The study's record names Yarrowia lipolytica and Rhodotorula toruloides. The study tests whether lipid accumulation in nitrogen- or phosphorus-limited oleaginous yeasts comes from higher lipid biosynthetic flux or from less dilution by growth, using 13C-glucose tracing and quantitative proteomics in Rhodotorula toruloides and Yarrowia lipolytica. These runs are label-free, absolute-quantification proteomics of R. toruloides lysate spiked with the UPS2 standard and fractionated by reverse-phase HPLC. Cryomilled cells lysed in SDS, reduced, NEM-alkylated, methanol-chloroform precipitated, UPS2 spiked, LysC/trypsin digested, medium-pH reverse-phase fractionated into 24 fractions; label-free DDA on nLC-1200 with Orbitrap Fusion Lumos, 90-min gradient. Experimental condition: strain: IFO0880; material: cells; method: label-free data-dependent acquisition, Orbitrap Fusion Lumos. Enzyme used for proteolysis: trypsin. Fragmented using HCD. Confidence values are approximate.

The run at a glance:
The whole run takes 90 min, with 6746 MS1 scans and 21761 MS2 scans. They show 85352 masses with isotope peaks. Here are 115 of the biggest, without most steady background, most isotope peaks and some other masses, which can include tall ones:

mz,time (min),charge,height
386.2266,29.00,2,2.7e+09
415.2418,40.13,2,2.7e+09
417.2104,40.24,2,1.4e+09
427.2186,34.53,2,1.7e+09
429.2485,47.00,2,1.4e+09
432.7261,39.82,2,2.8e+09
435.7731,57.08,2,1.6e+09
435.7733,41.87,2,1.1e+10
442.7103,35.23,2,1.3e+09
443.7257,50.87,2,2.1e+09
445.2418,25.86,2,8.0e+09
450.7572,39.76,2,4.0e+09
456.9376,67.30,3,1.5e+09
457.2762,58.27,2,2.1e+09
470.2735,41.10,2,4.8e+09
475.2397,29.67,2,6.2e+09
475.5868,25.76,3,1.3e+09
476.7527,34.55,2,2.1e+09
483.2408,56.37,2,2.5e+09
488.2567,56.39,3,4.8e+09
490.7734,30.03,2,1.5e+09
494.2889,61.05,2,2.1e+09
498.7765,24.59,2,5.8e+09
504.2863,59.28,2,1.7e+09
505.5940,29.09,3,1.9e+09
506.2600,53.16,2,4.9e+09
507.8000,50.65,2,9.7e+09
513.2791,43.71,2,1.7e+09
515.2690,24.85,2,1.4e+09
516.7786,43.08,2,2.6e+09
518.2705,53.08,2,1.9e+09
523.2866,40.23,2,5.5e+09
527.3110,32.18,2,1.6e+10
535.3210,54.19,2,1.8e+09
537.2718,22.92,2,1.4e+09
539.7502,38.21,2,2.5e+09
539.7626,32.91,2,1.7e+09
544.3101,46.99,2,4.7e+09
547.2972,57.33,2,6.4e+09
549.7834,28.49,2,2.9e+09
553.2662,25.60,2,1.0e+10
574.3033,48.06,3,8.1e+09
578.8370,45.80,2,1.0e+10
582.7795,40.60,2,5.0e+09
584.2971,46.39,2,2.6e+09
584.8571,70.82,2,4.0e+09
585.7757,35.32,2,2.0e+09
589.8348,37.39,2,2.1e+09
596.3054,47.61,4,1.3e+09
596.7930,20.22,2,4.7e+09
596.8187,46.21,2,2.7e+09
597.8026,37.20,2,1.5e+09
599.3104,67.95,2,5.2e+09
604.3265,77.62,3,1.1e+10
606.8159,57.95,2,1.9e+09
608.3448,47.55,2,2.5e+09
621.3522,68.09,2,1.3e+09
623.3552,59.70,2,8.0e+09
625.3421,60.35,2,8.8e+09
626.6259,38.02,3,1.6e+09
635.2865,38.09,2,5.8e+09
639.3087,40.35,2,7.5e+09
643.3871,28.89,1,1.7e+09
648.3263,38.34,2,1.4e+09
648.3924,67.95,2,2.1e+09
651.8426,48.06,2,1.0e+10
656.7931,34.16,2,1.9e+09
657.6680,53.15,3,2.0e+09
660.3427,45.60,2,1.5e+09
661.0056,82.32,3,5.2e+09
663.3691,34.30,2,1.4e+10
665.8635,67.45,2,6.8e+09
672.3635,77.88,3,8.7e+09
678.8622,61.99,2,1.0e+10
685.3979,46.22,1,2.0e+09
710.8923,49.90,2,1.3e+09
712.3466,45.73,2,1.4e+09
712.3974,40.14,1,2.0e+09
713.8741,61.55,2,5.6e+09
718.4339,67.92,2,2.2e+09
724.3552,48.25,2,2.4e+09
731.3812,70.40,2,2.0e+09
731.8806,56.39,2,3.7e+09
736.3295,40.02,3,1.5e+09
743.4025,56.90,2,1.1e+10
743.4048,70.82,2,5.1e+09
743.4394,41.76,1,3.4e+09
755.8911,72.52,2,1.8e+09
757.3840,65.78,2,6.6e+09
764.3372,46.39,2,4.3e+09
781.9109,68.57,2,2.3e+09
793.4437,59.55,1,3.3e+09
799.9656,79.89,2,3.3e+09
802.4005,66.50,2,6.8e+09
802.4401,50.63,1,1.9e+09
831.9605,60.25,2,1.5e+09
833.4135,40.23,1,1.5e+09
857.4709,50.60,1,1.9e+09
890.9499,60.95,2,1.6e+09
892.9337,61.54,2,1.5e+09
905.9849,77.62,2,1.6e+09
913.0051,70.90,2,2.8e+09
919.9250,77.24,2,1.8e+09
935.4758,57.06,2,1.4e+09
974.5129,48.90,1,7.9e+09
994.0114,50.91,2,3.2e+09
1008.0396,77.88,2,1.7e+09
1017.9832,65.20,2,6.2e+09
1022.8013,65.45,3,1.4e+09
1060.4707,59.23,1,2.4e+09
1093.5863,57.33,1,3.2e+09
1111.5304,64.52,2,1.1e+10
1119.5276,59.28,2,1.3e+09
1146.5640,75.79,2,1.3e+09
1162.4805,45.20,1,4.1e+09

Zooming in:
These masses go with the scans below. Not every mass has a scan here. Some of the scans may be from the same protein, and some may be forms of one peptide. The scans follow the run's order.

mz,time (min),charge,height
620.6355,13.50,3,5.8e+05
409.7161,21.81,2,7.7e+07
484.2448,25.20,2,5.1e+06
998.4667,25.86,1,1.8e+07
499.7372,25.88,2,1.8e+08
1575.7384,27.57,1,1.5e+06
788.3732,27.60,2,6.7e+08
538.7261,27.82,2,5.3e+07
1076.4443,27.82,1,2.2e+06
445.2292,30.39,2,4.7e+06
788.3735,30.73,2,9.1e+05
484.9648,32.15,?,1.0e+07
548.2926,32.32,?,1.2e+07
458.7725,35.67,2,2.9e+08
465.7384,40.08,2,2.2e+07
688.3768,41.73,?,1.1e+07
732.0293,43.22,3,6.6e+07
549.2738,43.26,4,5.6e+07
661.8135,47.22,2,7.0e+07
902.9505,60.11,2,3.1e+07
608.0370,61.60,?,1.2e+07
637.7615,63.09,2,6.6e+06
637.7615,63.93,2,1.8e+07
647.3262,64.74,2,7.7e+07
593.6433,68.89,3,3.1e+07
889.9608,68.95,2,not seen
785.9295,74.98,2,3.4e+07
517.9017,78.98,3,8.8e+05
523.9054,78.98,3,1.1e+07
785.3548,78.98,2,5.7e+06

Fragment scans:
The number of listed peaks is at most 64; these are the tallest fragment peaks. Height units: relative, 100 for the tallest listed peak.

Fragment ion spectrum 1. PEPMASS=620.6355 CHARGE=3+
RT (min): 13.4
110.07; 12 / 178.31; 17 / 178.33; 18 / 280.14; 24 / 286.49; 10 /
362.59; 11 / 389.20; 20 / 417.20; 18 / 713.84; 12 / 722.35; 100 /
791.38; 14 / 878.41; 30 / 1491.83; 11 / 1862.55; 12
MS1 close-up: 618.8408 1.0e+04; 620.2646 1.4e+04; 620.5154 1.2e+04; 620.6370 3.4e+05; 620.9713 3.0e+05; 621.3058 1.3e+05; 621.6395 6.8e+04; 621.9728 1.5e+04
ID: AAHHPPTAAQSASYHASR
Confidence: 0.60
From: tRNA-splicing endonuclease subunit Sen34 (FGENESH: predicted gene_7.242, A0A0K3CLB9), if the peptide is right
Peak identities:
110.07  Imm-H
280.14  b3
389.20  a4
417.20  b4
713.84  y14-NH3^2+
722.35  y14^2+
791.38  y7
878.41  y8

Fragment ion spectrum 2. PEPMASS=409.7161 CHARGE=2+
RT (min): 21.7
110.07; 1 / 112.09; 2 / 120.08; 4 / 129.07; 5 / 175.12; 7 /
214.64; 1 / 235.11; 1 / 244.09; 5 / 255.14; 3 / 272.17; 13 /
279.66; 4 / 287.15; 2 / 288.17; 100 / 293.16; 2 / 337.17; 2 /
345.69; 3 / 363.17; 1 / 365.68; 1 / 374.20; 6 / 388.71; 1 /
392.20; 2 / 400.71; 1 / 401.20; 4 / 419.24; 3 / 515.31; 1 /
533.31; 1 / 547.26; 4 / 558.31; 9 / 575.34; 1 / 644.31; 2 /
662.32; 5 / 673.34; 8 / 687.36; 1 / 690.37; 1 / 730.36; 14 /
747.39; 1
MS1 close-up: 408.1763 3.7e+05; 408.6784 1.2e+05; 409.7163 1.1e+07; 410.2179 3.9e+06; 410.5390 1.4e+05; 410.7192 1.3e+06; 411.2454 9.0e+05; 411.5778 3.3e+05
ID: unknown

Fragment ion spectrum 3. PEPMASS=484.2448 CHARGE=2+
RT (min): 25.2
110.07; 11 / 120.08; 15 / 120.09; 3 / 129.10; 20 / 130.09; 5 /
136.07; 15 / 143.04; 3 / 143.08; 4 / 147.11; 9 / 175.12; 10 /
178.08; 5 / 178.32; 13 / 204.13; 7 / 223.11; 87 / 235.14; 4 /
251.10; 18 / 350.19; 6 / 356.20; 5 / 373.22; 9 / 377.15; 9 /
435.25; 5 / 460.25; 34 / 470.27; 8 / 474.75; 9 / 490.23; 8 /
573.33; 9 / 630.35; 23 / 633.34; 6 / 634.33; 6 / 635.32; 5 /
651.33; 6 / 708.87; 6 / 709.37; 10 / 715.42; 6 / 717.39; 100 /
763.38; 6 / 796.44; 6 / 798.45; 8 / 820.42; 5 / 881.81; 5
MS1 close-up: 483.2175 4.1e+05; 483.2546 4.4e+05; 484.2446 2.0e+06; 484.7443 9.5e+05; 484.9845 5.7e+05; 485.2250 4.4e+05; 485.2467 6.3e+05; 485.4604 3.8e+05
ID: SYSGISPTR
Confidence: 0.98
From: BY PROTMAP: gi|472580415|gb|EMS18219.1| metal ion binding protein [Rhodosporidium toruloides NP11] gi|647403677|emb|CDR49761.1| RHTO0S32e00298g1_1 [Rhodosporidium toruloides] (FGENESH: predicted gene_16.22, A0A0K3CRK6)
Peak identities:
136.07  Imm-Y
175.12  y1
223.11  a2
251.10  b2
350.19  y7-H2O^2+
373.22  y3
377.15  b4-H2O
460.25  y4
490.23  b5-H2O
573.33  y5
630.35  y6
717.39  y7

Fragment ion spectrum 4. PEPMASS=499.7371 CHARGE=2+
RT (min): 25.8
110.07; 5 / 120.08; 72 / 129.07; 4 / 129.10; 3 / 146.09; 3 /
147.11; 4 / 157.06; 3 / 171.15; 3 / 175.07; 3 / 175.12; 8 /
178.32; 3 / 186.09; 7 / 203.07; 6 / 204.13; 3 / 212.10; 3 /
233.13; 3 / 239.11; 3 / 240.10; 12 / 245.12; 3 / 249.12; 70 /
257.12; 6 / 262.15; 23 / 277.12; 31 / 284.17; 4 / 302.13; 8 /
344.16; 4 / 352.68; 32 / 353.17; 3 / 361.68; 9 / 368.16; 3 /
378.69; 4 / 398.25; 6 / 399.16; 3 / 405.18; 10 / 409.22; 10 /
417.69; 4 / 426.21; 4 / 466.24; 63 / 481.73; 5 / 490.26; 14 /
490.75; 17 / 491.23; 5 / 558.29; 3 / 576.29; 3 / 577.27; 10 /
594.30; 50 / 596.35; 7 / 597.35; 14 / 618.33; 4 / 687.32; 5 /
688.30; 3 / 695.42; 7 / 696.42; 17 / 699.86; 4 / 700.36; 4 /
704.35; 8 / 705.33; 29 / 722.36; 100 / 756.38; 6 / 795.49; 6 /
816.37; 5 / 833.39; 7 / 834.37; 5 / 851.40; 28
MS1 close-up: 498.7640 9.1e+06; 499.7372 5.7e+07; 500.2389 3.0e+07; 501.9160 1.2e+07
ID: FEQQGFSR
Confidence: 0.99
From: RHTO0S21e01068g1_1 (RHTO0S_21e01068g, A0A061BLP9)
Peak identities:
120.08  Imm-F
175.12  y1
245.12  y2-NH3
249.12  a2
257.12  internal QQ
262.15  y2
277.12  b2
352.68  y6-H2O^2+
353.17  y6-NH3^2+
361.68  y6^2+
405.18  b3
409.22  y3
417.69  y7-NH3^2+
426.21  y7^2+
466.24  y4
576.29  y5-H2O
577.27  y5-NH3
594.30  y5
704.35  y6-H2O
705.33  y6-NH3
722.36  y6
833.39  y7-H2O
834.37  y7-NH3
851.40  y7

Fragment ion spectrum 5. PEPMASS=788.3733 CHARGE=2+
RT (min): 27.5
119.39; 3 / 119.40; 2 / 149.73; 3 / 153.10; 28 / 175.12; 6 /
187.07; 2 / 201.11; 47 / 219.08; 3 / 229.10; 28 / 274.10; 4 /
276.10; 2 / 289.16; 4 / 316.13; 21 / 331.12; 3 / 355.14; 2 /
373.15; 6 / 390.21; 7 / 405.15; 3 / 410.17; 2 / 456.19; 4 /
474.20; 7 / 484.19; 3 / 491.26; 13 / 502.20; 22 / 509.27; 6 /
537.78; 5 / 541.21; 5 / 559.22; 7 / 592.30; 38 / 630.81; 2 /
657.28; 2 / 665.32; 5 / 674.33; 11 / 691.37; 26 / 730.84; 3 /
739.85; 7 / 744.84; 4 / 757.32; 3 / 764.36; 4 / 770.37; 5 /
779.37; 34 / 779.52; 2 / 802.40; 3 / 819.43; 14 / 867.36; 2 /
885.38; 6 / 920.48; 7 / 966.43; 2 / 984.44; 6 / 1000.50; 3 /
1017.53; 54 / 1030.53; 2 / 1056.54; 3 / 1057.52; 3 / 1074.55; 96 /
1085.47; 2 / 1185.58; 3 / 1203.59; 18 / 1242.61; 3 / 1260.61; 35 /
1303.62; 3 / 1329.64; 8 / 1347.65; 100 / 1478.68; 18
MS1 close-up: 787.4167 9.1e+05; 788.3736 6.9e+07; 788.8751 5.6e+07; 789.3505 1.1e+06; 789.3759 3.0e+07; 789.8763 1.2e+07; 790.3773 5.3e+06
ID: PMSGEGPTQVTTTNR
Confidence: 0.99
From: RHTO0S29e00496g1_1 (RHTO0S_29e00496g, A0A061BNS3)
Peak identities:
175.12  y1
187.07  internal GE
201.11  a2
219.08  internal MS
229.10  b2
274.10  internal SGE
276.10  internal MSG
289.16  y2
316.13  b3
331.12  internal SGEG
355.14  b4-H2O
373.15  b4
390.21  y3
405.15  internal MSGE
474.20  a5
484.19  b5-H2O
491.26  y4
502.20  b5
509.27  y9^2+
537.78  y10^2+
541.21  b6-H2O
559.22  b6
592.30  y5
630.81  y12^2+
665.32  y13-H2O^2+
674.33  y13^2+
691.37  y6
730.84  y14-H2O^2+
739.85  y14^2+
757.32  b8
779.37  parent-H2O^2+
802.40  y7-NH3
819.43  y7
867.36  b9-H2O
885.38  b9
920.48  y8
966.43  b10-H2O
984.44  b10
1000.50  y9-NH3
1017.53  y9
1056.54  y10-H2O
1057.52  y10-NH3
1074.55  y10
1185.58  y11-H2O
1203.59  y11
1242.61  y12-H2O
1260.61  y12
1329.64  y13-H2O
1347.65  y13
1478.68  y14

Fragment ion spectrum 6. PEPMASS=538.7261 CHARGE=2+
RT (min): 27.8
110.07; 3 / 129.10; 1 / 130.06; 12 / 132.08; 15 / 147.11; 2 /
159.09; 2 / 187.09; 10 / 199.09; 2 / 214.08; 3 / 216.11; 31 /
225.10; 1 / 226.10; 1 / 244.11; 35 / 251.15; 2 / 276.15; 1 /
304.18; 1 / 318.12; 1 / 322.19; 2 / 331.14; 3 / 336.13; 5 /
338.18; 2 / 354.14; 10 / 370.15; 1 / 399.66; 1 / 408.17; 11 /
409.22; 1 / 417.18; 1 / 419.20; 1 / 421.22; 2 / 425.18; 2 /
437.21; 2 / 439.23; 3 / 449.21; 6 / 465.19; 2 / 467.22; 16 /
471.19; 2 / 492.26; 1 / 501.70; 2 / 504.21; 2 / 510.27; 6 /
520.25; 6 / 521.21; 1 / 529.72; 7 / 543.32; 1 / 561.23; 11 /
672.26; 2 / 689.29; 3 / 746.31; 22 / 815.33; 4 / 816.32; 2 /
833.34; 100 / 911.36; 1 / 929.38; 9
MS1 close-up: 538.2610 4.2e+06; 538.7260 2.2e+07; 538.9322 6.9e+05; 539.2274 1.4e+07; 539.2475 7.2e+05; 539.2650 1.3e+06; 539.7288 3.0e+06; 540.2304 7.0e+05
ID: GWSGQGC(+125.05)EK
Confidence: 0.99
From: Vacuolar sorting protein Vps3844 C-terminal domain-containing protein (FGENESH: predicted gene_2.9, A0A0K3C5L4)
Peak identities:
129.10  y1-H2O
147.11  y1
159.09  Imm-W
216.11  a2
226.10  b2-H2O
244.11  b2
276.15  y2
331.14  b3
370.15  b4-H2O
408.17  y7-H2O^2+
417.18  y7^2+
501.70  y8-NH3^2+
504.21  y3
529.72  parent-H2O^2+
561.23  y4
672.26  y5-NH3
689.29  y5
746.31  y6
815.33  y7-H2O
816.32  y7-NH3
833.34  y7

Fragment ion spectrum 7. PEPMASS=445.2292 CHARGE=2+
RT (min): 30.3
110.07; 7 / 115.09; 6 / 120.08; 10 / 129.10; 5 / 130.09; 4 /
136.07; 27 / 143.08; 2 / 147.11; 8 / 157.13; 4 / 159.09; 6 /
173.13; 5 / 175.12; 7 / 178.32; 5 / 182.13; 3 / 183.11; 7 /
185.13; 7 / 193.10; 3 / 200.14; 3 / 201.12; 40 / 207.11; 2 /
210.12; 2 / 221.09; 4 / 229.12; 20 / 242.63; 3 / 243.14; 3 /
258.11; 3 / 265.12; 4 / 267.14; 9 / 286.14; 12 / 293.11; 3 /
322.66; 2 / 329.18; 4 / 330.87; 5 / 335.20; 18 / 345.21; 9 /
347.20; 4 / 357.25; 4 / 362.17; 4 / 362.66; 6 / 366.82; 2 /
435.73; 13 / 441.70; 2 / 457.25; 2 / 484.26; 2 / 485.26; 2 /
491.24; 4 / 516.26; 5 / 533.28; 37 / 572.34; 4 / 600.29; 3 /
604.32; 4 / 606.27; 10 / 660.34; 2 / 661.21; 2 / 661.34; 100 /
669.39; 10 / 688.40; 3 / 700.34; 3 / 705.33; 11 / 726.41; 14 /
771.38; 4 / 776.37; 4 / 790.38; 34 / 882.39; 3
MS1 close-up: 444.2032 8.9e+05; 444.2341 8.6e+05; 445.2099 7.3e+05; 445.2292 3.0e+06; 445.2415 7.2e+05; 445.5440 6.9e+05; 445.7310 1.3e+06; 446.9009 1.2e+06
ID: VEGAPNFR
Confidence: 0.95
From: BY PROTMAP: gi|472580415|gb|EMS18219.1| metal ion binding protein [Rhodosporidium toruloides NP11] gi|647403677|emb|CDR49761.1| RHTO0S32e00298g1_1 [Rhodosporidium toruloides] (FGENESH: predicted gene_16.22, A0A0K3CRK6)
Peak identities:
120.08  Imm-F
175.12  y1
201.12  a2
229.12  b2
258.11  internal EGA
267.14  y4^2+
286.14  b3
322.66  y6-NH3^2+
516.26  y4-NH3
533.28  y4
604.32  y5
661.34  y6
790.38  y7

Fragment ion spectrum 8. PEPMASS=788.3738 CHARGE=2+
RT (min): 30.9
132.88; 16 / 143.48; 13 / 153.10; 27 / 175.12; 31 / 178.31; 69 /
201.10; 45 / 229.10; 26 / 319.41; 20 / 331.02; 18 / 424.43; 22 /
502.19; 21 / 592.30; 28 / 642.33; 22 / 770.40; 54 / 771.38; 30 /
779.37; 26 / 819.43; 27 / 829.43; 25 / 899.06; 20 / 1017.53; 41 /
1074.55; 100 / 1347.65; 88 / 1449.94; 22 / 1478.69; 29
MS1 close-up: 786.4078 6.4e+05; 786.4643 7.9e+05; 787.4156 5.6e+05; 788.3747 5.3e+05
The same precursor as scan 5, but 3 min later. Shared peaks include that scan's b5, y1, y5, y7, y9, y10, y13 and y14.
ID: PMSGEGPTQVTTTNR
Confidence: 0.99
From: RHTO0S29e00496g1_1 (RHTO0S_29e00496g, A0A061BNS3)
Peak identities:
175.12  y1
201.10  a2
229.10  b2
502.19  b5
592.30  y5
779.37  parent-H2O^2+
819.43  y7
1017.53  y9
1074.55  y10
1347.65  y13
1478.69  y14

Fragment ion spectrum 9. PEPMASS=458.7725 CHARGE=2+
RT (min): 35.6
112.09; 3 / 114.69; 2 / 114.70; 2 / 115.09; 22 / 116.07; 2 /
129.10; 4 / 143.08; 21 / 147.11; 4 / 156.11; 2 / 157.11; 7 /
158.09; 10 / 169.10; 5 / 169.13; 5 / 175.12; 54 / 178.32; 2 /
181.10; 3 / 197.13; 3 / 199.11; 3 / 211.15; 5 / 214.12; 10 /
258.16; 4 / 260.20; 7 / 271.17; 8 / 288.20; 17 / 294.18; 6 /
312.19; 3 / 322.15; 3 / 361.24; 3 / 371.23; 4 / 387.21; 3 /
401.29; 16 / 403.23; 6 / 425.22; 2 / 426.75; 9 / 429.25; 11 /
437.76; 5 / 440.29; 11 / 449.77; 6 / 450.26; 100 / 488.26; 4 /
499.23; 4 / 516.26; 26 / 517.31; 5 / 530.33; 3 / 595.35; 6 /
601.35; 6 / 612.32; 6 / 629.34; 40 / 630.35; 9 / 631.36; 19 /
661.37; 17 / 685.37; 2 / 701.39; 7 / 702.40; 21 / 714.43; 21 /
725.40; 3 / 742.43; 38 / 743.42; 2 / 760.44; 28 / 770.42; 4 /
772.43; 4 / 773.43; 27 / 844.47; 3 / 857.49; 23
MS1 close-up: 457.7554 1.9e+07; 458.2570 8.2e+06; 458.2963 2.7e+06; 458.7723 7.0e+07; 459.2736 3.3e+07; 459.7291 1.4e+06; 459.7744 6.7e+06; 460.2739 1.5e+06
ID: RVMELIR
Confidence: 0.99
From: 60S ribosomal protein L36 (FGENESH: predicted gene_11.77, A0A061B474)
Peak identities:
112.09  Imm-R-NH3
157.11  y1-H2O
158.09  y1-NH3
175.12  y1
271.17  y2-NH3
288.20  y2
387.21  b3
401.29  y3
449.77  parent-H2O^2+
450.26  parent-NH3^2+
488.26  a4
499.23  b4-NH3
516.26  b4
530.33  y4
601.35  a5
612.32  b5-NH3
629.34  b5
661.37  y5
714.43  a6
725.40  b6-NH3
742.43  b6
743.42  y6-NH3
760.44  y6
Likely co-fragmented peptide: AAAANLDLR, charge 2, m/z 457.76; its peaks: b2 143.08, b3 214.12, y3 403.23, y5 630.35, y6 701.39, y7 772.43

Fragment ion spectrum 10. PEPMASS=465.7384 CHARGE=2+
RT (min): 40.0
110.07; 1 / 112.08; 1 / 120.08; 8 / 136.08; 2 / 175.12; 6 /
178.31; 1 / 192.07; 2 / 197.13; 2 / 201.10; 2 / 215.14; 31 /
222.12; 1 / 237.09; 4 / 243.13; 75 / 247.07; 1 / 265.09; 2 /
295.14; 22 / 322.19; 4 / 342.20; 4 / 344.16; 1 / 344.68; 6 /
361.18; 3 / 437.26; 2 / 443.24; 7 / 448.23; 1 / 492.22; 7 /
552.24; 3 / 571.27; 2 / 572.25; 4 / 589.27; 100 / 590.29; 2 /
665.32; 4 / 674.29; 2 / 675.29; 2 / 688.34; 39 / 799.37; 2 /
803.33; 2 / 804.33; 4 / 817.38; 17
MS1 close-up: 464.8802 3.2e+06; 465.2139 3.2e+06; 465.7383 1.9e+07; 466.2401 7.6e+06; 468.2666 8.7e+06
ID: IEVPMGER
Confidence: 0.99
From: RHTO0S07e07294g1_1 (RHTO0S_07e07294g, A0A061B822)
Peak identities:
175.12  y1
197.13  internal VP
215.14  a2
243.13  b2
295.14  y5^2+
342.20  b3
344.16  y3-NH3
344.68  y6^2+
361.18  y3
492.22  y4
571.27  y5-H2O
572.25  y5-NH3
589.27  y5
688.34  y6
799.37  y7-H2O
817.38  y7

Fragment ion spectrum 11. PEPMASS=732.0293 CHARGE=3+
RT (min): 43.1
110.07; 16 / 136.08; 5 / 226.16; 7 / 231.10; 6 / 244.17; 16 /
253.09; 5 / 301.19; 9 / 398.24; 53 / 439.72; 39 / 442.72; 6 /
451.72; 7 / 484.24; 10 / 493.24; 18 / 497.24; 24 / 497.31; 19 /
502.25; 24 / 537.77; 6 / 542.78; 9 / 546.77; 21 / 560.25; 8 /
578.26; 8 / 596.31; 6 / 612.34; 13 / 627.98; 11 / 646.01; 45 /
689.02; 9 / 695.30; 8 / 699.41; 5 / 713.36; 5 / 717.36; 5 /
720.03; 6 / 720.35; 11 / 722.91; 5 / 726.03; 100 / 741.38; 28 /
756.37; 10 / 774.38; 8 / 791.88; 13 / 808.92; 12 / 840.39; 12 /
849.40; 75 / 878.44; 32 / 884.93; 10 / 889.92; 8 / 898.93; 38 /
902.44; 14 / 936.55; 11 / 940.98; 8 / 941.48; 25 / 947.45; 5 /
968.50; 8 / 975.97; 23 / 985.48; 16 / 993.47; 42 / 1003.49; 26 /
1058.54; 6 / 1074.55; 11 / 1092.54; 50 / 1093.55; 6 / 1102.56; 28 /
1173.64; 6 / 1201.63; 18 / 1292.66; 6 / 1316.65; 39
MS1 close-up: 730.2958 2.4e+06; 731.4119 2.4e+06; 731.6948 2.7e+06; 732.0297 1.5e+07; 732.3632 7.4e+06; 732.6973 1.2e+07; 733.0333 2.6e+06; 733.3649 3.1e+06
ID: EEYRPVQTVVDHEDVPGPK
Confidence: 0.99
From: RHTO0S07e07294g1_1 (RHTO0S_07e07294g, A0A061B822)
Peak identities:
110.07  Imm-H
136.08  Imm-Y
226.16  y2-H2O
231.10  a2
244.17  y2
253.09  internal DH
301.19  y3
398.24  y4
439.72  y8^2+
442.72  b7-H2O^2+
451.72  b7^2+
493.24  b8-H2O^2+
497.24  y9^2+
497.31  y5
502.25  b8^2+
542.78  b9-H2O^2+
546.77  y10^2+
560.25  b4-H2O
578.26  b4
596.31  y11^2+
612.34  y6
646.01  y17^3+
689.02  y18^3+
726.03  parent-H2O^3+
741.38  y7
756.37  b6-H2O
774.38  b6
791.88  b13^2+
808.92  y15^2+
840.39  b14-H2O^2+
849.40  b14^2+
878.44  y8
889.92  b15-H2O^2+
898.93  b15^2+
902.44  b7
947.45  b16^2+
968.50  y17^2+
975.97  b17^2+
985.48  b8-H2O
993.47  y9
1003.49  b8
1092.54  y10
1102.56  b9
1173.64  a10
1201.63  b10
1292.66  y12
1316.65  b11

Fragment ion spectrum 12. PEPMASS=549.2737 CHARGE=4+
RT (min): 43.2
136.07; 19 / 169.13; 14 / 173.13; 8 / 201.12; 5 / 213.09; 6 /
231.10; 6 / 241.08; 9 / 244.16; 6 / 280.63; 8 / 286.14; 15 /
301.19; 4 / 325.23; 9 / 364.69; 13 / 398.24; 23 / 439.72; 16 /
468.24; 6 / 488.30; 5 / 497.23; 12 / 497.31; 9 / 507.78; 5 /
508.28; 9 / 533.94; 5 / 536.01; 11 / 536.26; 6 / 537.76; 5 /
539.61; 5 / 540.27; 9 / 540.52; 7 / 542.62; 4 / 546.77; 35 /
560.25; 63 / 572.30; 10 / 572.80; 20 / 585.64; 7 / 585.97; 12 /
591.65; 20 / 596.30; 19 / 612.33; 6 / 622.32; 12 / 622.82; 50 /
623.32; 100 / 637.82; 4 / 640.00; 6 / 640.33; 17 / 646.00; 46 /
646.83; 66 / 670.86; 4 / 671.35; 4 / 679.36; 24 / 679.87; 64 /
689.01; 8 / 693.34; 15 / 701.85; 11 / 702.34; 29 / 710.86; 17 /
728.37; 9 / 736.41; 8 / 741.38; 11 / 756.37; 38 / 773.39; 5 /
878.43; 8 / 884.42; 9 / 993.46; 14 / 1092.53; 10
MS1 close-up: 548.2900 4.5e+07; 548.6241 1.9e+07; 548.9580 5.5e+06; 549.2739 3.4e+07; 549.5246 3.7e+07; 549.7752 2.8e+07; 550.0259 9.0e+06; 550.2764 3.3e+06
Same neutral mass as scan 11, at another charge and at about the same time. Shared peaks include that scan's y8^2+, y9, y9^2+, y10, y10^2+, y11^2+, y17^3+ and y18^3+.
ID: EEYRPVQTVVDHEDVPGPK
Confidence: 0.99
From: RHTO0S07e07294g1_1 (RHTO0S_07e07294g, A0A061B822)
Peak identities:
136.07  Imm-Y
173.13  internal TV-CO
201.12  internal TV
231.10  a2
241.08  b2-H2O
244.16  y2
280.63  b4-H2O^2+
301.19  y3
398.24  y4
439.72  y8^2+
497.23  y9^2+
497.31  y5
537.76  y10-H2O^2+
539.61  y15^3+
546.77  y10^2+
560.25  b4-H2O
591.65  y16^3+
596.30  y11^2+
612.33  y6
637.82  y12-H2O^2+
646.00  y17^3+
646.83  y12^2+
689.01  y18^3+
701.85  y13-H2O^2+
702.34  y13-NH3^2+
710.86  y13^2+
741.38  y7
756.37  b6-H2O
878.43  y8
884.42  b7-H2O
993.46  y9
1092.53  y10

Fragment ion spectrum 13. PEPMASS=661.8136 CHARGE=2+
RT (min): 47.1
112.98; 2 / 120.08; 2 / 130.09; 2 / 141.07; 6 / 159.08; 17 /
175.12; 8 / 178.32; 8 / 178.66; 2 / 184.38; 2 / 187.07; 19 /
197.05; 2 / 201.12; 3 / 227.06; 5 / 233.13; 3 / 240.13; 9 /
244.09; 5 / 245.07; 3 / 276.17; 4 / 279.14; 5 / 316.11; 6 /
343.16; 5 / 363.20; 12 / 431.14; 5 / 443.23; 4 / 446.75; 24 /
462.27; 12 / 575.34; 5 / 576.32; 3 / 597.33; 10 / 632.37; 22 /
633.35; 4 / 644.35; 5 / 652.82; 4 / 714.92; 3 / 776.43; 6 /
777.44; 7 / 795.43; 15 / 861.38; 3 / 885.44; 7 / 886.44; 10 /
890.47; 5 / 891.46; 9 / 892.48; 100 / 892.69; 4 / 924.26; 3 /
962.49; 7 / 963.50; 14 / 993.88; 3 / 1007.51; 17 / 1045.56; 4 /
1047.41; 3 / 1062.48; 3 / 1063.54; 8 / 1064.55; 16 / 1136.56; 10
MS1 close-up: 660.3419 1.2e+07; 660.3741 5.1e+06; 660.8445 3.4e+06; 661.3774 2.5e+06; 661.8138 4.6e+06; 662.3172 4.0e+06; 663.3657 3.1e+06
ID: GEEDPYGLVSTR
Confidence: 0.99
From: BY PROTMAP: gi|472580415|gb|EMS18219.1| metal ion binding protein [Rhodosporidium toruloides NP11] gi|647403677|emb|CDR49761.1| RHTO0S32e00298g1_1 [Rhodosporidium toruloides] (FGENESH: predicted gene_16.22, A0A0K3CRK6)
Peak identities:
159.08  a2
175.12  y1
187.07  b2
227.06  internal ED-H2O
245.07  internal ED
276.17  y2
316.11  b3
363.20  y3
431.14  b4
446.75  y8^2+
462.27  y4
632.37  y6
795.43  y7
892.48  y8
1007.51  y9
1136.56  y10

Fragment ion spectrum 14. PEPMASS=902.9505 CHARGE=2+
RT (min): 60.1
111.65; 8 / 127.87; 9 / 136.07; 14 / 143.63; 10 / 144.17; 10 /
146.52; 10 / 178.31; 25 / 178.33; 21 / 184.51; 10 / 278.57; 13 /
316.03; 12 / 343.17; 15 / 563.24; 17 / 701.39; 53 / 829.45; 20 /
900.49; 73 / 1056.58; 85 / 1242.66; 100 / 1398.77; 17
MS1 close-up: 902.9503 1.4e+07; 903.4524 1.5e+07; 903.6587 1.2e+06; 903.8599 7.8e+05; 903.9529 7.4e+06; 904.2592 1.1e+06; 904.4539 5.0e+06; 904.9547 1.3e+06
ID: EGGYGVWGVAQPTATGVR
Confidence: 0.90
From: BY PROTMAP: gi|472580415|gb|EMS18219.1| metal ion binding protein [Rhodosporidium toruloides NP11] gi|647403677|emb|CDR49761.1| RHTO0S32e00298g1_1 [Rhodosporidium toruloides] (FGENESH: predicted gene_16.22, A0A0K3CRK6)
Peak identities:
136.07  Imm-Y
563.24  b6
701.39  y7
829.45  y8
900.49  y9
1056.58  y11
1242.66  y12

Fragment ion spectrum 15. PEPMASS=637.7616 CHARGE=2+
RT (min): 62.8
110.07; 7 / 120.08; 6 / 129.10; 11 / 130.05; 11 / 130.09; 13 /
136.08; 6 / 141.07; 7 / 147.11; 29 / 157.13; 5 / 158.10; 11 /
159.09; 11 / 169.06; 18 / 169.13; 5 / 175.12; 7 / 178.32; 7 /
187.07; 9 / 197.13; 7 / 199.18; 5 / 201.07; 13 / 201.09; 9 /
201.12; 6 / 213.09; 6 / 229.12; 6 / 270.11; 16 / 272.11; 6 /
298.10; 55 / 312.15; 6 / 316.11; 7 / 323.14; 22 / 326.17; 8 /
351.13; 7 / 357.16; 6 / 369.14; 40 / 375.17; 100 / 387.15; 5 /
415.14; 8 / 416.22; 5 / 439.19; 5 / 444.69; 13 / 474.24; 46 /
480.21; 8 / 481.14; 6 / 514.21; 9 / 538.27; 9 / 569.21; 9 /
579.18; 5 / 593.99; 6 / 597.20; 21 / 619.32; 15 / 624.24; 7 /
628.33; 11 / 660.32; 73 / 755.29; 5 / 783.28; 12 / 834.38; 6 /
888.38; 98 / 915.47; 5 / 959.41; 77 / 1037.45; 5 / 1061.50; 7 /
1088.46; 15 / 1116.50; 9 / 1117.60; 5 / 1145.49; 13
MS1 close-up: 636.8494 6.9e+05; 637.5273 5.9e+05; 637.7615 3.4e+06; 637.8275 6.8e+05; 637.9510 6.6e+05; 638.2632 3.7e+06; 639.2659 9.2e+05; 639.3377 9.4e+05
ID: EGEAC(+125.05)WVC(+125.05)K
Confidence: 0.99
From: Vacuolar sorting protein Vps3844 C-terminal domain-containing protein (FGENESH: predicted gene_2.9, A0A0K3C5L4)
Peak identities:
129.10  y1-H2O
130.09  y1-NH3
147.11  y1
159.09  Imm-W
169.06  b2-H2O
187.07  b2
201.09  internal EA
298.10  b3-H2O
316.11  b3
357.16  y2-H2O
369.14  b4-H2O
375.17  y2
387.15  b4
415.14  internal C(+125.05)W
444.69  y5^2+
474.24  y3
480.21  y6^2+
514.21  internal C(+125.05)WV
597.20  b5-H2O
660.32  y4
783.28  b6-H2O
888.38  y5
959.41  y6
1088.46  y7
1145.49  y8

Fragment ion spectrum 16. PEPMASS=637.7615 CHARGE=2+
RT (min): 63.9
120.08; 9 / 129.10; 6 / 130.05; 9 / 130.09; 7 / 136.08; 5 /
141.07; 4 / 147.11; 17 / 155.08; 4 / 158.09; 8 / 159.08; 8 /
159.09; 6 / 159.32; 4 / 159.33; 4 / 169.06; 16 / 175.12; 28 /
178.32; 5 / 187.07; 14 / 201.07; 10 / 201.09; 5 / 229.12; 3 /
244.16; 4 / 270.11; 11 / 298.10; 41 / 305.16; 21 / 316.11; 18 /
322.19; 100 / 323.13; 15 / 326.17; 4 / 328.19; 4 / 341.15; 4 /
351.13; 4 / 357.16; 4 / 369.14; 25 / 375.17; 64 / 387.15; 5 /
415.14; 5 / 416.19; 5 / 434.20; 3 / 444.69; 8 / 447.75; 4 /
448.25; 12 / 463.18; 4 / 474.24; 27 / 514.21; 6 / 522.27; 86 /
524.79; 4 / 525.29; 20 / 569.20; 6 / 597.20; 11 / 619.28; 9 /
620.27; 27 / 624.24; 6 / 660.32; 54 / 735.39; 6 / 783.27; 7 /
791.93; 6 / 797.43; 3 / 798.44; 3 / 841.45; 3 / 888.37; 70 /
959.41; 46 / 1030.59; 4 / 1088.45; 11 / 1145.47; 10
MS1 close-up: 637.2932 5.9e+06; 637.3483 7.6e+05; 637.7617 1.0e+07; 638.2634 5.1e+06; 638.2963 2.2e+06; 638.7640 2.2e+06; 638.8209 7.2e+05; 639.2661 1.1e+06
The same precursor as scan 15. Shared peaks include scan 15's y2, y3, y4, y5, y5^2+, y6, y7 and y8.
ID: EGEAC(+125.05)WVC(+125.05)K
Confidence: 0.99
From: Vacuolar sorting protein Vps3844 C-terminal domain-containing protein (FGENESH: predicted gene_2.9, A0A0K3C5L4)
Peak identities:
129.10  y1-H2O
130.09  y1-NH3
147.11  y1
159.08  a2
159.09  Imm-W
169.06  b2-H2O
187.07  b2
201.09  internal EA
298.10  b3-H2O
316.11  b3
357.16  y2-H2O
369.14  b4-H2O
375.17  y2
387.15  b4
415.14  internal C(+125.05)W
444.69  y5^2+
474.24  y3
514.21  internal C(+125.05)WV
597.20  b5-H2O
660.32  y4
783.27  b6-H2O
888.37  y5
959.41  y6
1088.45  y7
1145.47  y8

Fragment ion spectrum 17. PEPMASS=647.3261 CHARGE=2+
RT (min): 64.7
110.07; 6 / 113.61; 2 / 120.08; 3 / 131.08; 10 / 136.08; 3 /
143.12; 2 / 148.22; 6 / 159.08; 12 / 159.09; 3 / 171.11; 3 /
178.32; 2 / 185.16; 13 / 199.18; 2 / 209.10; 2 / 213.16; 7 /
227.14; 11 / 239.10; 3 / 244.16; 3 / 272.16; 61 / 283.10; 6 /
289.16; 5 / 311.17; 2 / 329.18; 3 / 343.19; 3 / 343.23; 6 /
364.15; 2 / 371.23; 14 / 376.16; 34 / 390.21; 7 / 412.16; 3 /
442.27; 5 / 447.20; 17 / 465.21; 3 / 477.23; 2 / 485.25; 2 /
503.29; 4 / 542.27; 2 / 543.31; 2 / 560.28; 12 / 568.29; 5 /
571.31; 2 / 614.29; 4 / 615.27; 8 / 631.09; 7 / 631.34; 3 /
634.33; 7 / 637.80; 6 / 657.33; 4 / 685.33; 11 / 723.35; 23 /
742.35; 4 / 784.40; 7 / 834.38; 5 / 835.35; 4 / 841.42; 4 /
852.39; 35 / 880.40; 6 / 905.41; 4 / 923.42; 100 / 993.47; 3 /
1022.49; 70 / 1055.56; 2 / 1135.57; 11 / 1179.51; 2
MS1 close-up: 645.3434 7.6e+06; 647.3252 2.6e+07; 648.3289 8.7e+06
ID: SAIVAEYLAHGY
Confidence: 0.99
From: RHTO0S06e07778g2_1 (RHTO0S_06e07778g, A0A061AW83)
Peak identities:
110.07  Imm-H
131.08  a2
136.08  Imm-Y
143.12  internal VA-CO
159.08  b2
171.11  internal VA
185.16  internal IV-CO
209.10  internal AH
213.16  internal IV
239.10  y2
244.16  a3
272.16  b3
343.23  a4
364.15  internal AEY
371.23  b4
376.16  y3
442.27  b5
447.20  y4
477.23  internal AEYL
485.25  internal YLAH
543.31  a6
560.28  y5
568.29  y10^2+
571.31  b6
723.35  y6
834.38  y7-H2O
852.39  y7
905.41  y8-H2O
923.42  y8
1022.49  y9
1135.57  y10

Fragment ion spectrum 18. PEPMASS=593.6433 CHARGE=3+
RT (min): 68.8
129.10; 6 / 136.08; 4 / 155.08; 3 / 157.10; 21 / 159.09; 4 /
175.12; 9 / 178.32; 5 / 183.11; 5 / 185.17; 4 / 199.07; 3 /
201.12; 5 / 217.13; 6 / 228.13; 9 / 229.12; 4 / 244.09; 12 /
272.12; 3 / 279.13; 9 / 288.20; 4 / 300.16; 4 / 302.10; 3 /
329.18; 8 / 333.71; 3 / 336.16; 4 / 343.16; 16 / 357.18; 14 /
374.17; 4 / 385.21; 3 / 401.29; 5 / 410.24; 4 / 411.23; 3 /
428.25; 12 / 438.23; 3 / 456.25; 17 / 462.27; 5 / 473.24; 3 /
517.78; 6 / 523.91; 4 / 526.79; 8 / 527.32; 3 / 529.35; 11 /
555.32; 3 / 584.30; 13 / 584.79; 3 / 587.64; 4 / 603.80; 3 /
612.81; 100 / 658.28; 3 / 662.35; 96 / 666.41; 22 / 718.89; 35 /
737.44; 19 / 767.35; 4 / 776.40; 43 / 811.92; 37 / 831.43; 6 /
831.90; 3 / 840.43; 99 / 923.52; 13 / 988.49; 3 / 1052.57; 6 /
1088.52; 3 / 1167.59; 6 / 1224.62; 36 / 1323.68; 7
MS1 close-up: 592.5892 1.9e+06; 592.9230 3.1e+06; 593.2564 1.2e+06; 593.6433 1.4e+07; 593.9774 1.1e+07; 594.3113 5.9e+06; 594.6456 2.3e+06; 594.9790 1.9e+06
ID: VGADLVGDEWAHQIIR
Confidence: 0.99
From: BY PROTMAP: gi|472580415|gb|EMS18219.1| metal ion binding protein [Rhodosporidium toruloides NP11] gi|647403677|emb|CDR49761.1| RHTO0S32e00298g1_1 [Rhodosporidium toruloides] (FGENESH: predicted gene_16.22, A0A0K3CRK6)
Peak identities:
129.10  a2
157.10  b2
159.09  Imm-W
175.12  y1
201.12  internal DL-CO
228.13  b3
229.12  internal DL
244.09  internal GAD
272.12  internal VGD
288.20  y2
300.16  internal ADL
302.10  internal GDE
333.71  y5^2+
343.16  b4
357.18  internal GADL
385.21  internal DLVG
401.29  y3
428.25  a5
438.23  b5-H2O
456.25  b5
462.27  y7^2+
517.78  y8-H2O^2+
526.79  y8^2+
529.35  y4
555.32  b6
584.30  y9^2+
587.64  parent-H2O^3+
603.80  y10-H2O^2+
612.81  y10^2+
662.35  y11^2+
666.41  y5
718.89  y12^2+
737.44  y6
776.40  y13^2+
811.92  y14^2+
831.43  y15-H2O^2+
840.43  y15^2+
923.52  y7
1052.57  y8
1167.59  y9
1224.62  y10
1323.68  y11

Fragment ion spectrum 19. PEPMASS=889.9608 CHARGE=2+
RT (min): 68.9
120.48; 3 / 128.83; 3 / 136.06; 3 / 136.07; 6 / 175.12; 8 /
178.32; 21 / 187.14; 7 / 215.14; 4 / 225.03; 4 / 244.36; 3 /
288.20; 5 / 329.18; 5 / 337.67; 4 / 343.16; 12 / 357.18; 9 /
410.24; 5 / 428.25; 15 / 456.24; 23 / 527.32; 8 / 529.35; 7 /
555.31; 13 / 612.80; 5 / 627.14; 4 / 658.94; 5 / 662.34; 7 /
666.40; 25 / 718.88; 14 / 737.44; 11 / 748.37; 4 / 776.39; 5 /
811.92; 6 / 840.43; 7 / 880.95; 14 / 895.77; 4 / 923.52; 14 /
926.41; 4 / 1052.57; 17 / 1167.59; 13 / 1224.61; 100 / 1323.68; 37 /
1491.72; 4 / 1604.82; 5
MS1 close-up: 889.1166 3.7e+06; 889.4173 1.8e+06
The same neutral mass as scan 18, in a different charge state and at about the same time. Recurring here: scan 18's y10, y10^2+, y11, y11^2+, y12^2+, y13^2+, y14^2+ and y15^2+.
ID: VGADLVGDEWAHQIIR
Confidence: 0.99
From: BY PROTMAP: gi|472580415|gb|EMS18219.1| metal ion binding protein [Rhodosporidium toruloides NP11] gi|647403677|emb|CDR49761.1| RHTO0S32e00298g1_1 [Rhodosporidium toruloides] (FGENESH: predicted gene_16.22, A0A0K3CRK6)
Peak identities:
175.12  y1
288.20  y2
343.16  b4
357.18  internal GADL
428.25  a5
456.24  b5
527.32  a6
529.35  y4
555.31  b6
612.80  y10^2+
662.34  y11^2+
666.40  y5
718.88  y12^2+
737.44  y6
776.39  y13^2+
811.92  y14^2+
840.43  y15^2+
880.95  parent-H2O^2+
923.52  y7
1052.57  y8
1167.59  y9
1224.61  y10
1323.68  y11
1491.72  b14
1604.82  b15

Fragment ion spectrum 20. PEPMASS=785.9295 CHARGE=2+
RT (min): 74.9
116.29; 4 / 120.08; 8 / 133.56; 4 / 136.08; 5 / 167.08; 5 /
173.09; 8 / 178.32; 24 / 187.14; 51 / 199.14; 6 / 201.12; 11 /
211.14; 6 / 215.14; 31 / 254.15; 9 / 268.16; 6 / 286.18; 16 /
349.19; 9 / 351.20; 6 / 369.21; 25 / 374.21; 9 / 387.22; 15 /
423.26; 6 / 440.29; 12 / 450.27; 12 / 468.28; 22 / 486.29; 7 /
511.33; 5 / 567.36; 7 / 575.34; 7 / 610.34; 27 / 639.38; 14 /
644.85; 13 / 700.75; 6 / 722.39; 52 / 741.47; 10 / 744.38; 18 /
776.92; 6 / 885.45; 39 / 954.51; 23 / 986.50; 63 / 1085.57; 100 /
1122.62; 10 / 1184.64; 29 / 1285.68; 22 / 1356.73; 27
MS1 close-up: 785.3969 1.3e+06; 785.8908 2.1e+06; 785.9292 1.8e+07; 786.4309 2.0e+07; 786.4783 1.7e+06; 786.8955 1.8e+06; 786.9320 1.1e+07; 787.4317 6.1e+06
ID: TLATVVTYPYIMAK
Confidence: 0.99
From: Peroxisomal carrier protein, adenine nucleotide transporter (Rt10032_c07g3127, A0A511KFF1)
Peak identities:
136.08  Imm-Y
173.09  internal AT
187.14  a2
201.12  y2-NH3
215.14  b2
268.16  b3-H2O
286.18  b3
349.19  y3
369.21  b4-H2O
374.21  internal PYI
387.22  b4
468.28  b5-H2O
486.29  b5
722.39  y6
776.92  parent-H2O^2+
885.45  y7
986.50  y8
1085.57  y9
1184.64  y10
1285.68  y11
1356.73  y12

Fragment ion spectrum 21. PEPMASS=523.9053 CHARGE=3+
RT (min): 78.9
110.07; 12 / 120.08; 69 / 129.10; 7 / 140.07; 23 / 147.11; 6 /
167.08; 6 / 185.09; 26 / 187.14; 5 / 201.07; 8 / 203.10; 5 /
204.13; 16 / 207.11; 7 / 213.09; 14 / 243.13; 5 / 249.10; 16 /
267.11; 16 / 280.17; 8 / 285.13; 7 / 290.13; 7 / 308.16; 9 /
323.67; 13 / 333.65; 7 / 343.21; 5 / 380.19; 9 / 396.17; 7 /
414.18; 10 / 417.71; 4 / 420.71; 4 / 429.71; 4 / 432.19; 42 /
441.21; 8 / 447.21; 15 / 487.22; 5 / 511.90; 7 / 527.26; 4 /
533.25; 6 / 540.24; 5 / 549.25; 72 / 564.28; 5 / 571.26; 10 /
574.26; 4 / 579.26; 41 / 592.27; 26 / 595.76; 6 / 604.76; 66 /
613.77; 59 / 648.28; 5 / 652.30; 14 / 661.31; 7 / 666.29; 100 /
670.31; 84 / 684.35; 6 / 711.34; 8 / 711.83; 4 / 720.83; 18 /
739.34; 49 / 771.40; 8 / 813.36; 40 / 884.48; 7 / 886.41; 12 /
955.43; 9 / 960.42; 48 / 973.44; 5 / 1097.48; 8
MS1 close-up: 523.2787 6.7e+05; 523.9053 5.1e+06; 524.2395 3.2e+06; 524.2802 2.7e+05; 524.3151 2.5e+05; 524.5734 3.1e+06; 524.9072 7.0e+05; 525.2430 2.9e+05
ID: ETLEHFFSFC(+125.05)GK
Confidence: 0.99
From: RHTO0S06e07778g2_1 (RHTO0S_06e07778g, A0A061AW83)
Peak identities:
110.07  Imm-H
120.08  Imm-F
129.10  y1-H2O
147.11  y1
203.10  a2
204.13  y2
213.09  b2-H2O
243.13  internal LE
249.10  internal EH-H2O
267.11  internal EH
285.13  internal HF
290.13  y4^2+
333.65  y5^2+
380.19  internal LEH
414.18  y3-H2O
432.19  y3
447.21  y10^3+
487.22  b8-H2O^2+
527.26  internal LEHF
540.24  y8-H2O^2+
549.25  y8^2+
579.26  y4
592.27  b5-H2O
604.76  y9-H2O^2+
613.77  y9^2+
648.28  y5-H2O
661.31  y10-H2O^2+
666.29  y5
670.31  y10^2+
711.83  y11-H2O^2+
720.83  y11^2+
739.34  b6-H2O
813.36  y6
886.41  b7-H2O
960.42  y7
973.44  b8-H2O
1097.48  y8

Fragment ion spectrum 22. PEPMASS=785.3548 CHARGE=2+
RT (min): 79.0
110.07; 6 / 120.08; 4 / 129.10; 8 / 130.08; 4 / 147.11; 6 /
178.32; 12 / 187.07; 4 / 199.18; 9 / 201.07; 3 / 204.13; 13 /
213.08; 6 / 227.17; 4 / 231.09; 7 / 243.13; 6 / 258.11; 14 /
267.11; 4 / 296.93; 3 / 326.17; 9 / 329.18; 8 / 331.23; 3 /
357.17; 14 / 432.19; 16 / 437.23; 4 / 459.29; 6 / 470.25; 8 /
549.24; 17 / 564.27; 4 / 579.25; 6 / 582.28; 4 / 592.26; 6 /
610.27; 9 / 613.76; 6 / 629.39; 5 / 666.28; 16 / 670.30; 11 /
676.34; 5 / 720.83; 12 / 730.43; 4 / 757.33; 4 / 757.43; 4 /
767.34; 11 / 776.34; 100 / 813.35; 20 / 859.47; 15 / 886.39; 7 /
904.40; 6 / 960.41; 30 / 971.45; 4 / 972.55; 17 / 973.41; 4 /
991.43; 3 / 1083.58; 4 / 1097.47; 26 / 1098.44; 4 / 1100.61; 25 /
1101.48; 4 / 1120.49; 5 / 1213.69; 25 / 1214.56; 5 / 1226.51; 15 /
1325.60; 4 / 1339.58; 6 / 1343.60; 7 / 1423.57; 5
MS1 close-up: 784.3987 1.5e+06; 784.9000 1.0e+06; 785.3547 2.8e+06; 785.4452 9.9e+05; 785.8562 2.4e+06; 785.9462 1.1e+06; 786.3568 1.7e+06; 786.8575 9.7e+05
The same neutral mass as scan 21, at another charge and at about the same time. The peaks in common include that scan's y5, y6, y7, y8, y8^2+, y9^2+, y10^2+ and y11^2+.
ID: ETLEHFFSFC(+125.05)GK
Confidence: 0.99
From: RHTO0S06e07778g2_1 (RHTO0S_06e07778g, A0A061AW83)
Peak identities:
110.07  Imm-H
120.08  Imm-F
129.10  y1-H2O
130.08  y1-NH3
147.11  y1
204.13  y2
213.08  b2-H2O
231.09  b2
243.13  internal LE
267.11  internal EH
326.17  b3-H2O
432.19  y3
549.24  y8^2+
579.25  y4
582.28  a5
592.26  b5-H2O
610.27  b5
613.76  y9^2+
666.28  y5
670.30  y10^2+
720.83  y11^2+
776.34  parent-H2O^2+
813.35  y6
886.39  b7-H2O
904.40  b7
960.41  y7
991.43  b8
1097.47  y8
1120.49  b9-H2O
1226.51  y9
1423.57  b11

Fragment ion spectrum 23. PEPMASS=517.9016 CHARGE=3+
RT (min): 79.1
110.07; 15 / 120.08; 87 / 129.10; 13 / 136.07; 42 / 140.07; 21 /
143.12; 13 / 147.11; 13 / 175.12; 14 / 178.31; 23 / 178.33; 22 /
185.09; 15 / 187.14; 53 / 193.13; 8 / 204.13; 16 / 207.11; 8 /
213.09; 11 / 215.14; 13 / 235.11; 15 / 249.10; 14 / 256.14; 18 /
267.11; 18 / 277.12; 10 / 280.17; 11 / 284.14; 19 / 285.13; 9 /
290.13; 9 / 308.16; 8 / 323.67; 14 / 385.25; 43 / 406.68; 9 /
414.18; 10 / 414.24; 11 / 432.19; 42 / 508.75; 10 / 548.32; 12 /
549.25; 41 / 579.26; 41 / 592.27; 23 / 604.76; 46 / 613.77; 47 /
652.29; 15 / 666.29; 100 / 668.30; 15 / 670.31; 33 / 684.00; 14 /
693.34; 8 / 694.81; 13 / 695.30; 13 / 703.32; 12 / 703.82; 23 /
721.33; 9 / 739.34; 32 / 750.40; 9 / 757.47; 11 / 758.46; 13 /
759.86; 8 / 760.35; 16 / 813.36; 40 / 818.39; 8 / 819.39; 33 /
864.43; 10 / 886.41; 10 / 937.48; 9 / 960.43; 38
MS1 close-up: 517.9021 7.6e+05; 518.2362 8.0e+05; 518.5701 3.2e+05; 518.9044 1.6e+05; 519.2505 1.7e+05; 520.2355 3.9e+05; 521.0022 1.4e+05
Compared with scan 21, this peptide measures about 18.01 Da lighter. Recurring here: scan 21's y4, y4^2+, y5, y6, y7, y8^2+, y9^2+ and y10^2+.
ID: (-18.01)-ETLEHFFSFC(+125.05)GK
Confidence: 0.70
From: RHTO0S06e07778g2_1 (RHTO0S_06e07778g, A0A061AW83), if the peptide is right
Peak identities:
110.07  Imm-H
120.08  Imm-F
129.10  y1-H2O
147.11  y1
185.09  a2
187.14  internal TL-CO
204.13  y2
207.11  internal FS-CO
213.09  b2
215.14  internal TL
235.11  internal FS
249.10  internal EH-H2O
267.11  internal EH
285.13  internal HF
290.13  y4^2+
308.16  b3-H2O
414.18  y3-H2O
432.19  y3
549.25  y8^2+
579.26  y4
592.27  b5
604.76  y9-H2O^2+
613.77  y9^2+
666.29  y5
670.31  y10^2+
721.33  b6-H2O
739.34  b6
813.36  y6
886.41  b7
960.43  y7

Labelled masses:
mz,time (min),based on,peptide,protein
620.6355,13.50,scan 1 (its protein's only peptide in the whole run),AAHHPPTAAQSASYHASR (uncertain),"tRNA-splicing endonuclease subunit Sen34 (A0A0K3CLB9), if the peptide is right (rests on one peptide)"
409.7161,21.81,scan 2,not assigned,-
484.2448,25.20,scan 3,SYSGISPTR,BY PROTMAP: gi|472580415|gb|EMS18219.1| metal ion binding protein [Rhodosporidium toruloides NP11] gi|647403677|emb|CDR49761.1| RHTO0S32e00298g1_1 [Rhodosporidium toruloides] (A0A0K3CRK6)
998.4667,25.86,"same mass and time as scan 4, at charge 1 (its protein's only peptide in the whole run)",FEQQGFSR,RHTO0S21e01068g1_1 (A0A061BLP9) (rests on one peptide)
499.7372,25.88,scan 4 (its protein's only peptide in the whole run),FEQQGFSR,RHTO0S21e01068g1_1 (A0A061BLP9) (rests on one peptide)
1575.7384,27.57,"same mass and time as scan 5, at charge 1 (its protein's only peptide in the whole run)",PMSGEGPTQVTTTNR,RHTO0S29e00496g1_1 (A0A061BNS3) (rests on one peptide)
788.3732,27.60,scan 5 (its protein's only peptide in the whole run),PMSGEGPTQVTTTNR,RHTO0S29e00496g1_1 (A0A061BNS3) (rests on one peptide)
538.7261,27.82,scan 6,GWSGQGC(+125.05)EK,Vacuolar sorting protein Vps3844 C-terminal domain-containing protein (A0A0K3C5L4)
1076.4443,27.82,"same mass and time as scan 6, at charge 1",GWSGQGC(+125.05)EK,Vacuolar sorting protein Vps3844 C-terminal domain-containing protein (A0A0K3C5L4)
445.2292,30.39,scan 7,VEGAPNFR,BY PROTMAP: gi|472580415|gb|EMS18219.1| metal ion binding protein [Rhodosporidium toruloides NP11] gi|647403677|emb|CDR49761.1| RHTO0S32e00298g1_1 [Rhodosporidium toruloides] (A0A0K3CRK6)
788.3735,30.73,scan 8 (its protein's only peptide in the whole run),PMSGEGPTQVTTTNR,RHTO0S29e00496g1_1 (A0A061BNS3) (rests on one peptide)
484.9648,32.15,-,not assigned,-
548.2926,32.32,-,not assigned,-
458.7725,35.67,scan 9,RVMELIR,60S ribosomal protein L36 (A0A061B474)
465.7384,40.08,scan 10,IEVPMGER,RHTO0S07e07294g1_1 (A0A061B822)
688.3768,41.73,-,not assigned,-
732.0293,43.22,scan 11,EEYRPVQTVVDHEDVPGPK,RHTO0S07e07294g1_1 (A0A061B822)
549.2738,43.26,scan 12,EEYRPVQTVVDHEDVPGPK,RHTO0S07e07294g1_1 (A0A061B822)
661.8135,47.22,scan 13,GEEDPYGLVSTR,BY PROTMAP: gi|472580415|gb|EMS18219.1| metal ion binding protein [Rhodosporidium toruloides NP11] gi|647403677|emb|CDR49761.1| RHTO0S32e00298g1_1 [Rhodosporidium toruloides] (A0A0K3CRK6)
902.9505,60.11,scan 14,EGGYGVWGVAQPTATGVR,BY PROTMAP: gi|472580415|gb|EMS18219.1| metal ion binding protein [Rhodosporidium toruloides NP11] gi|647403677|emb|CDR49761.1| RHTO0S32e00298g1_1 [Rhodosporidium toruloides] (A0A0K3CRK6)
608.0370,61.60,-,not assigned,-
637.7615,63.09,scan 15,EGEAC(+125.05)WVC(+125.05)K,Vacuolar sorting protein Vps3844 C-terminal domain-containing protein (A0A0K3C5L4)
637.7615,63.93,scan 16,EGEAC(+125.05)WVC(+125.05)K,Vacuolar sorting protein Vps3844 C-terminal domain-containing protein (A0A0K3C5L4)
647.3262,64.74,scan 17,SAIVAEYLAHGY,RHTO0S06e07778g2_1 (A0A061AW83)
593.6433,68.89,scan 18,VGADLVGDEWAHQIIR,BY PROTMAP: gi|472580415|gb|EMS18219.1| metal ion binding protein [Rhodosporidium toruloides NP11] gi|647403677|emb|CDR49761.1| RHTO0S32e00298g1_1 [Rhodosporidium toruloides] (A0A0K3CRK6)
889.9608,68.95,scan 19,VGADLVGDEWAHQIIR,BY PROTMAP: gi|472580415|gb|EMS18219.1| metal ion binding protein [Rhodosporidium toruloides NP11] gi|647403677|emb|CDR49761.1| RHTO0S32e00298g1_1 [Rhodosporidium toruloides] (A0A0K3CRK6)
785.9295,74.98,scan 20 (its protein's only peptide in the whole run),TLATVVTYPYIMAK,"Peroxisomal carrier protein, adenine nucleotide transporter (A0A511KFF1) (rests on one peptide)"
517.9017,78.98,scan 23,(-18.01)-ETLEHFFSFC(+125.05)GK (uncertain),"RHTO0S06e07778g2_1 (A0A061AW83), if the peptide is right"
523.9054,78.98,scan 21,ETLEHFFSFC(+125.05)GK,RHTO0S06e07778g2_1 (A0A061AW83)
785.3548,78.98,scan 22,ETLEHFFSFC(+125.05)GK,RHTO0S06e07778g2_1 (A0A061AW83)

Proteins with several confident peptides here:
- Scans 3, 7, 13, 14, 18 and 19: 5 peptides of BY PROTMAP: gi|472580415|gb|EMS18219.1| metal ion binding protein [Rhodosporidium toruloides NP11] gi|647403677|emb|CDR49761.1| RHTO0S32e00298g1_1 [Rhodosporidium toruloides] (FGENESH: predicted gene_16.22, A0A0K3CRK6). These scans cover residues 186-203, 386-397, 622-637, 754-762 and 1074-1081 of its 1474 residues.
- Scans 6, 15 and 16: 2 peptides of Vacuolar sorting protein Vps3844 C-terminal domain-containing protein (FGENESH: predicted gene_2.9, A0A0K3C5L4). These scans cover residues 389-397 and 401-409 of its 463 residues.
- Scans 10, 11 and 12: 2 peptides of RHTO0S07e07294g1_1 (RHTO0S_07e07294g, A0A061B822). These scans cover residues 62-80 and 205-212 of its 698 residues.
- Scans 17, 21 and 22: 2 peptides of RHTO0S06e07778g2_1 (RHTO0S_06e07778g, A0A061AW83). These scans cover residues 25-36 and 113-124 of its 293 residues. Scan 23 may belong here too.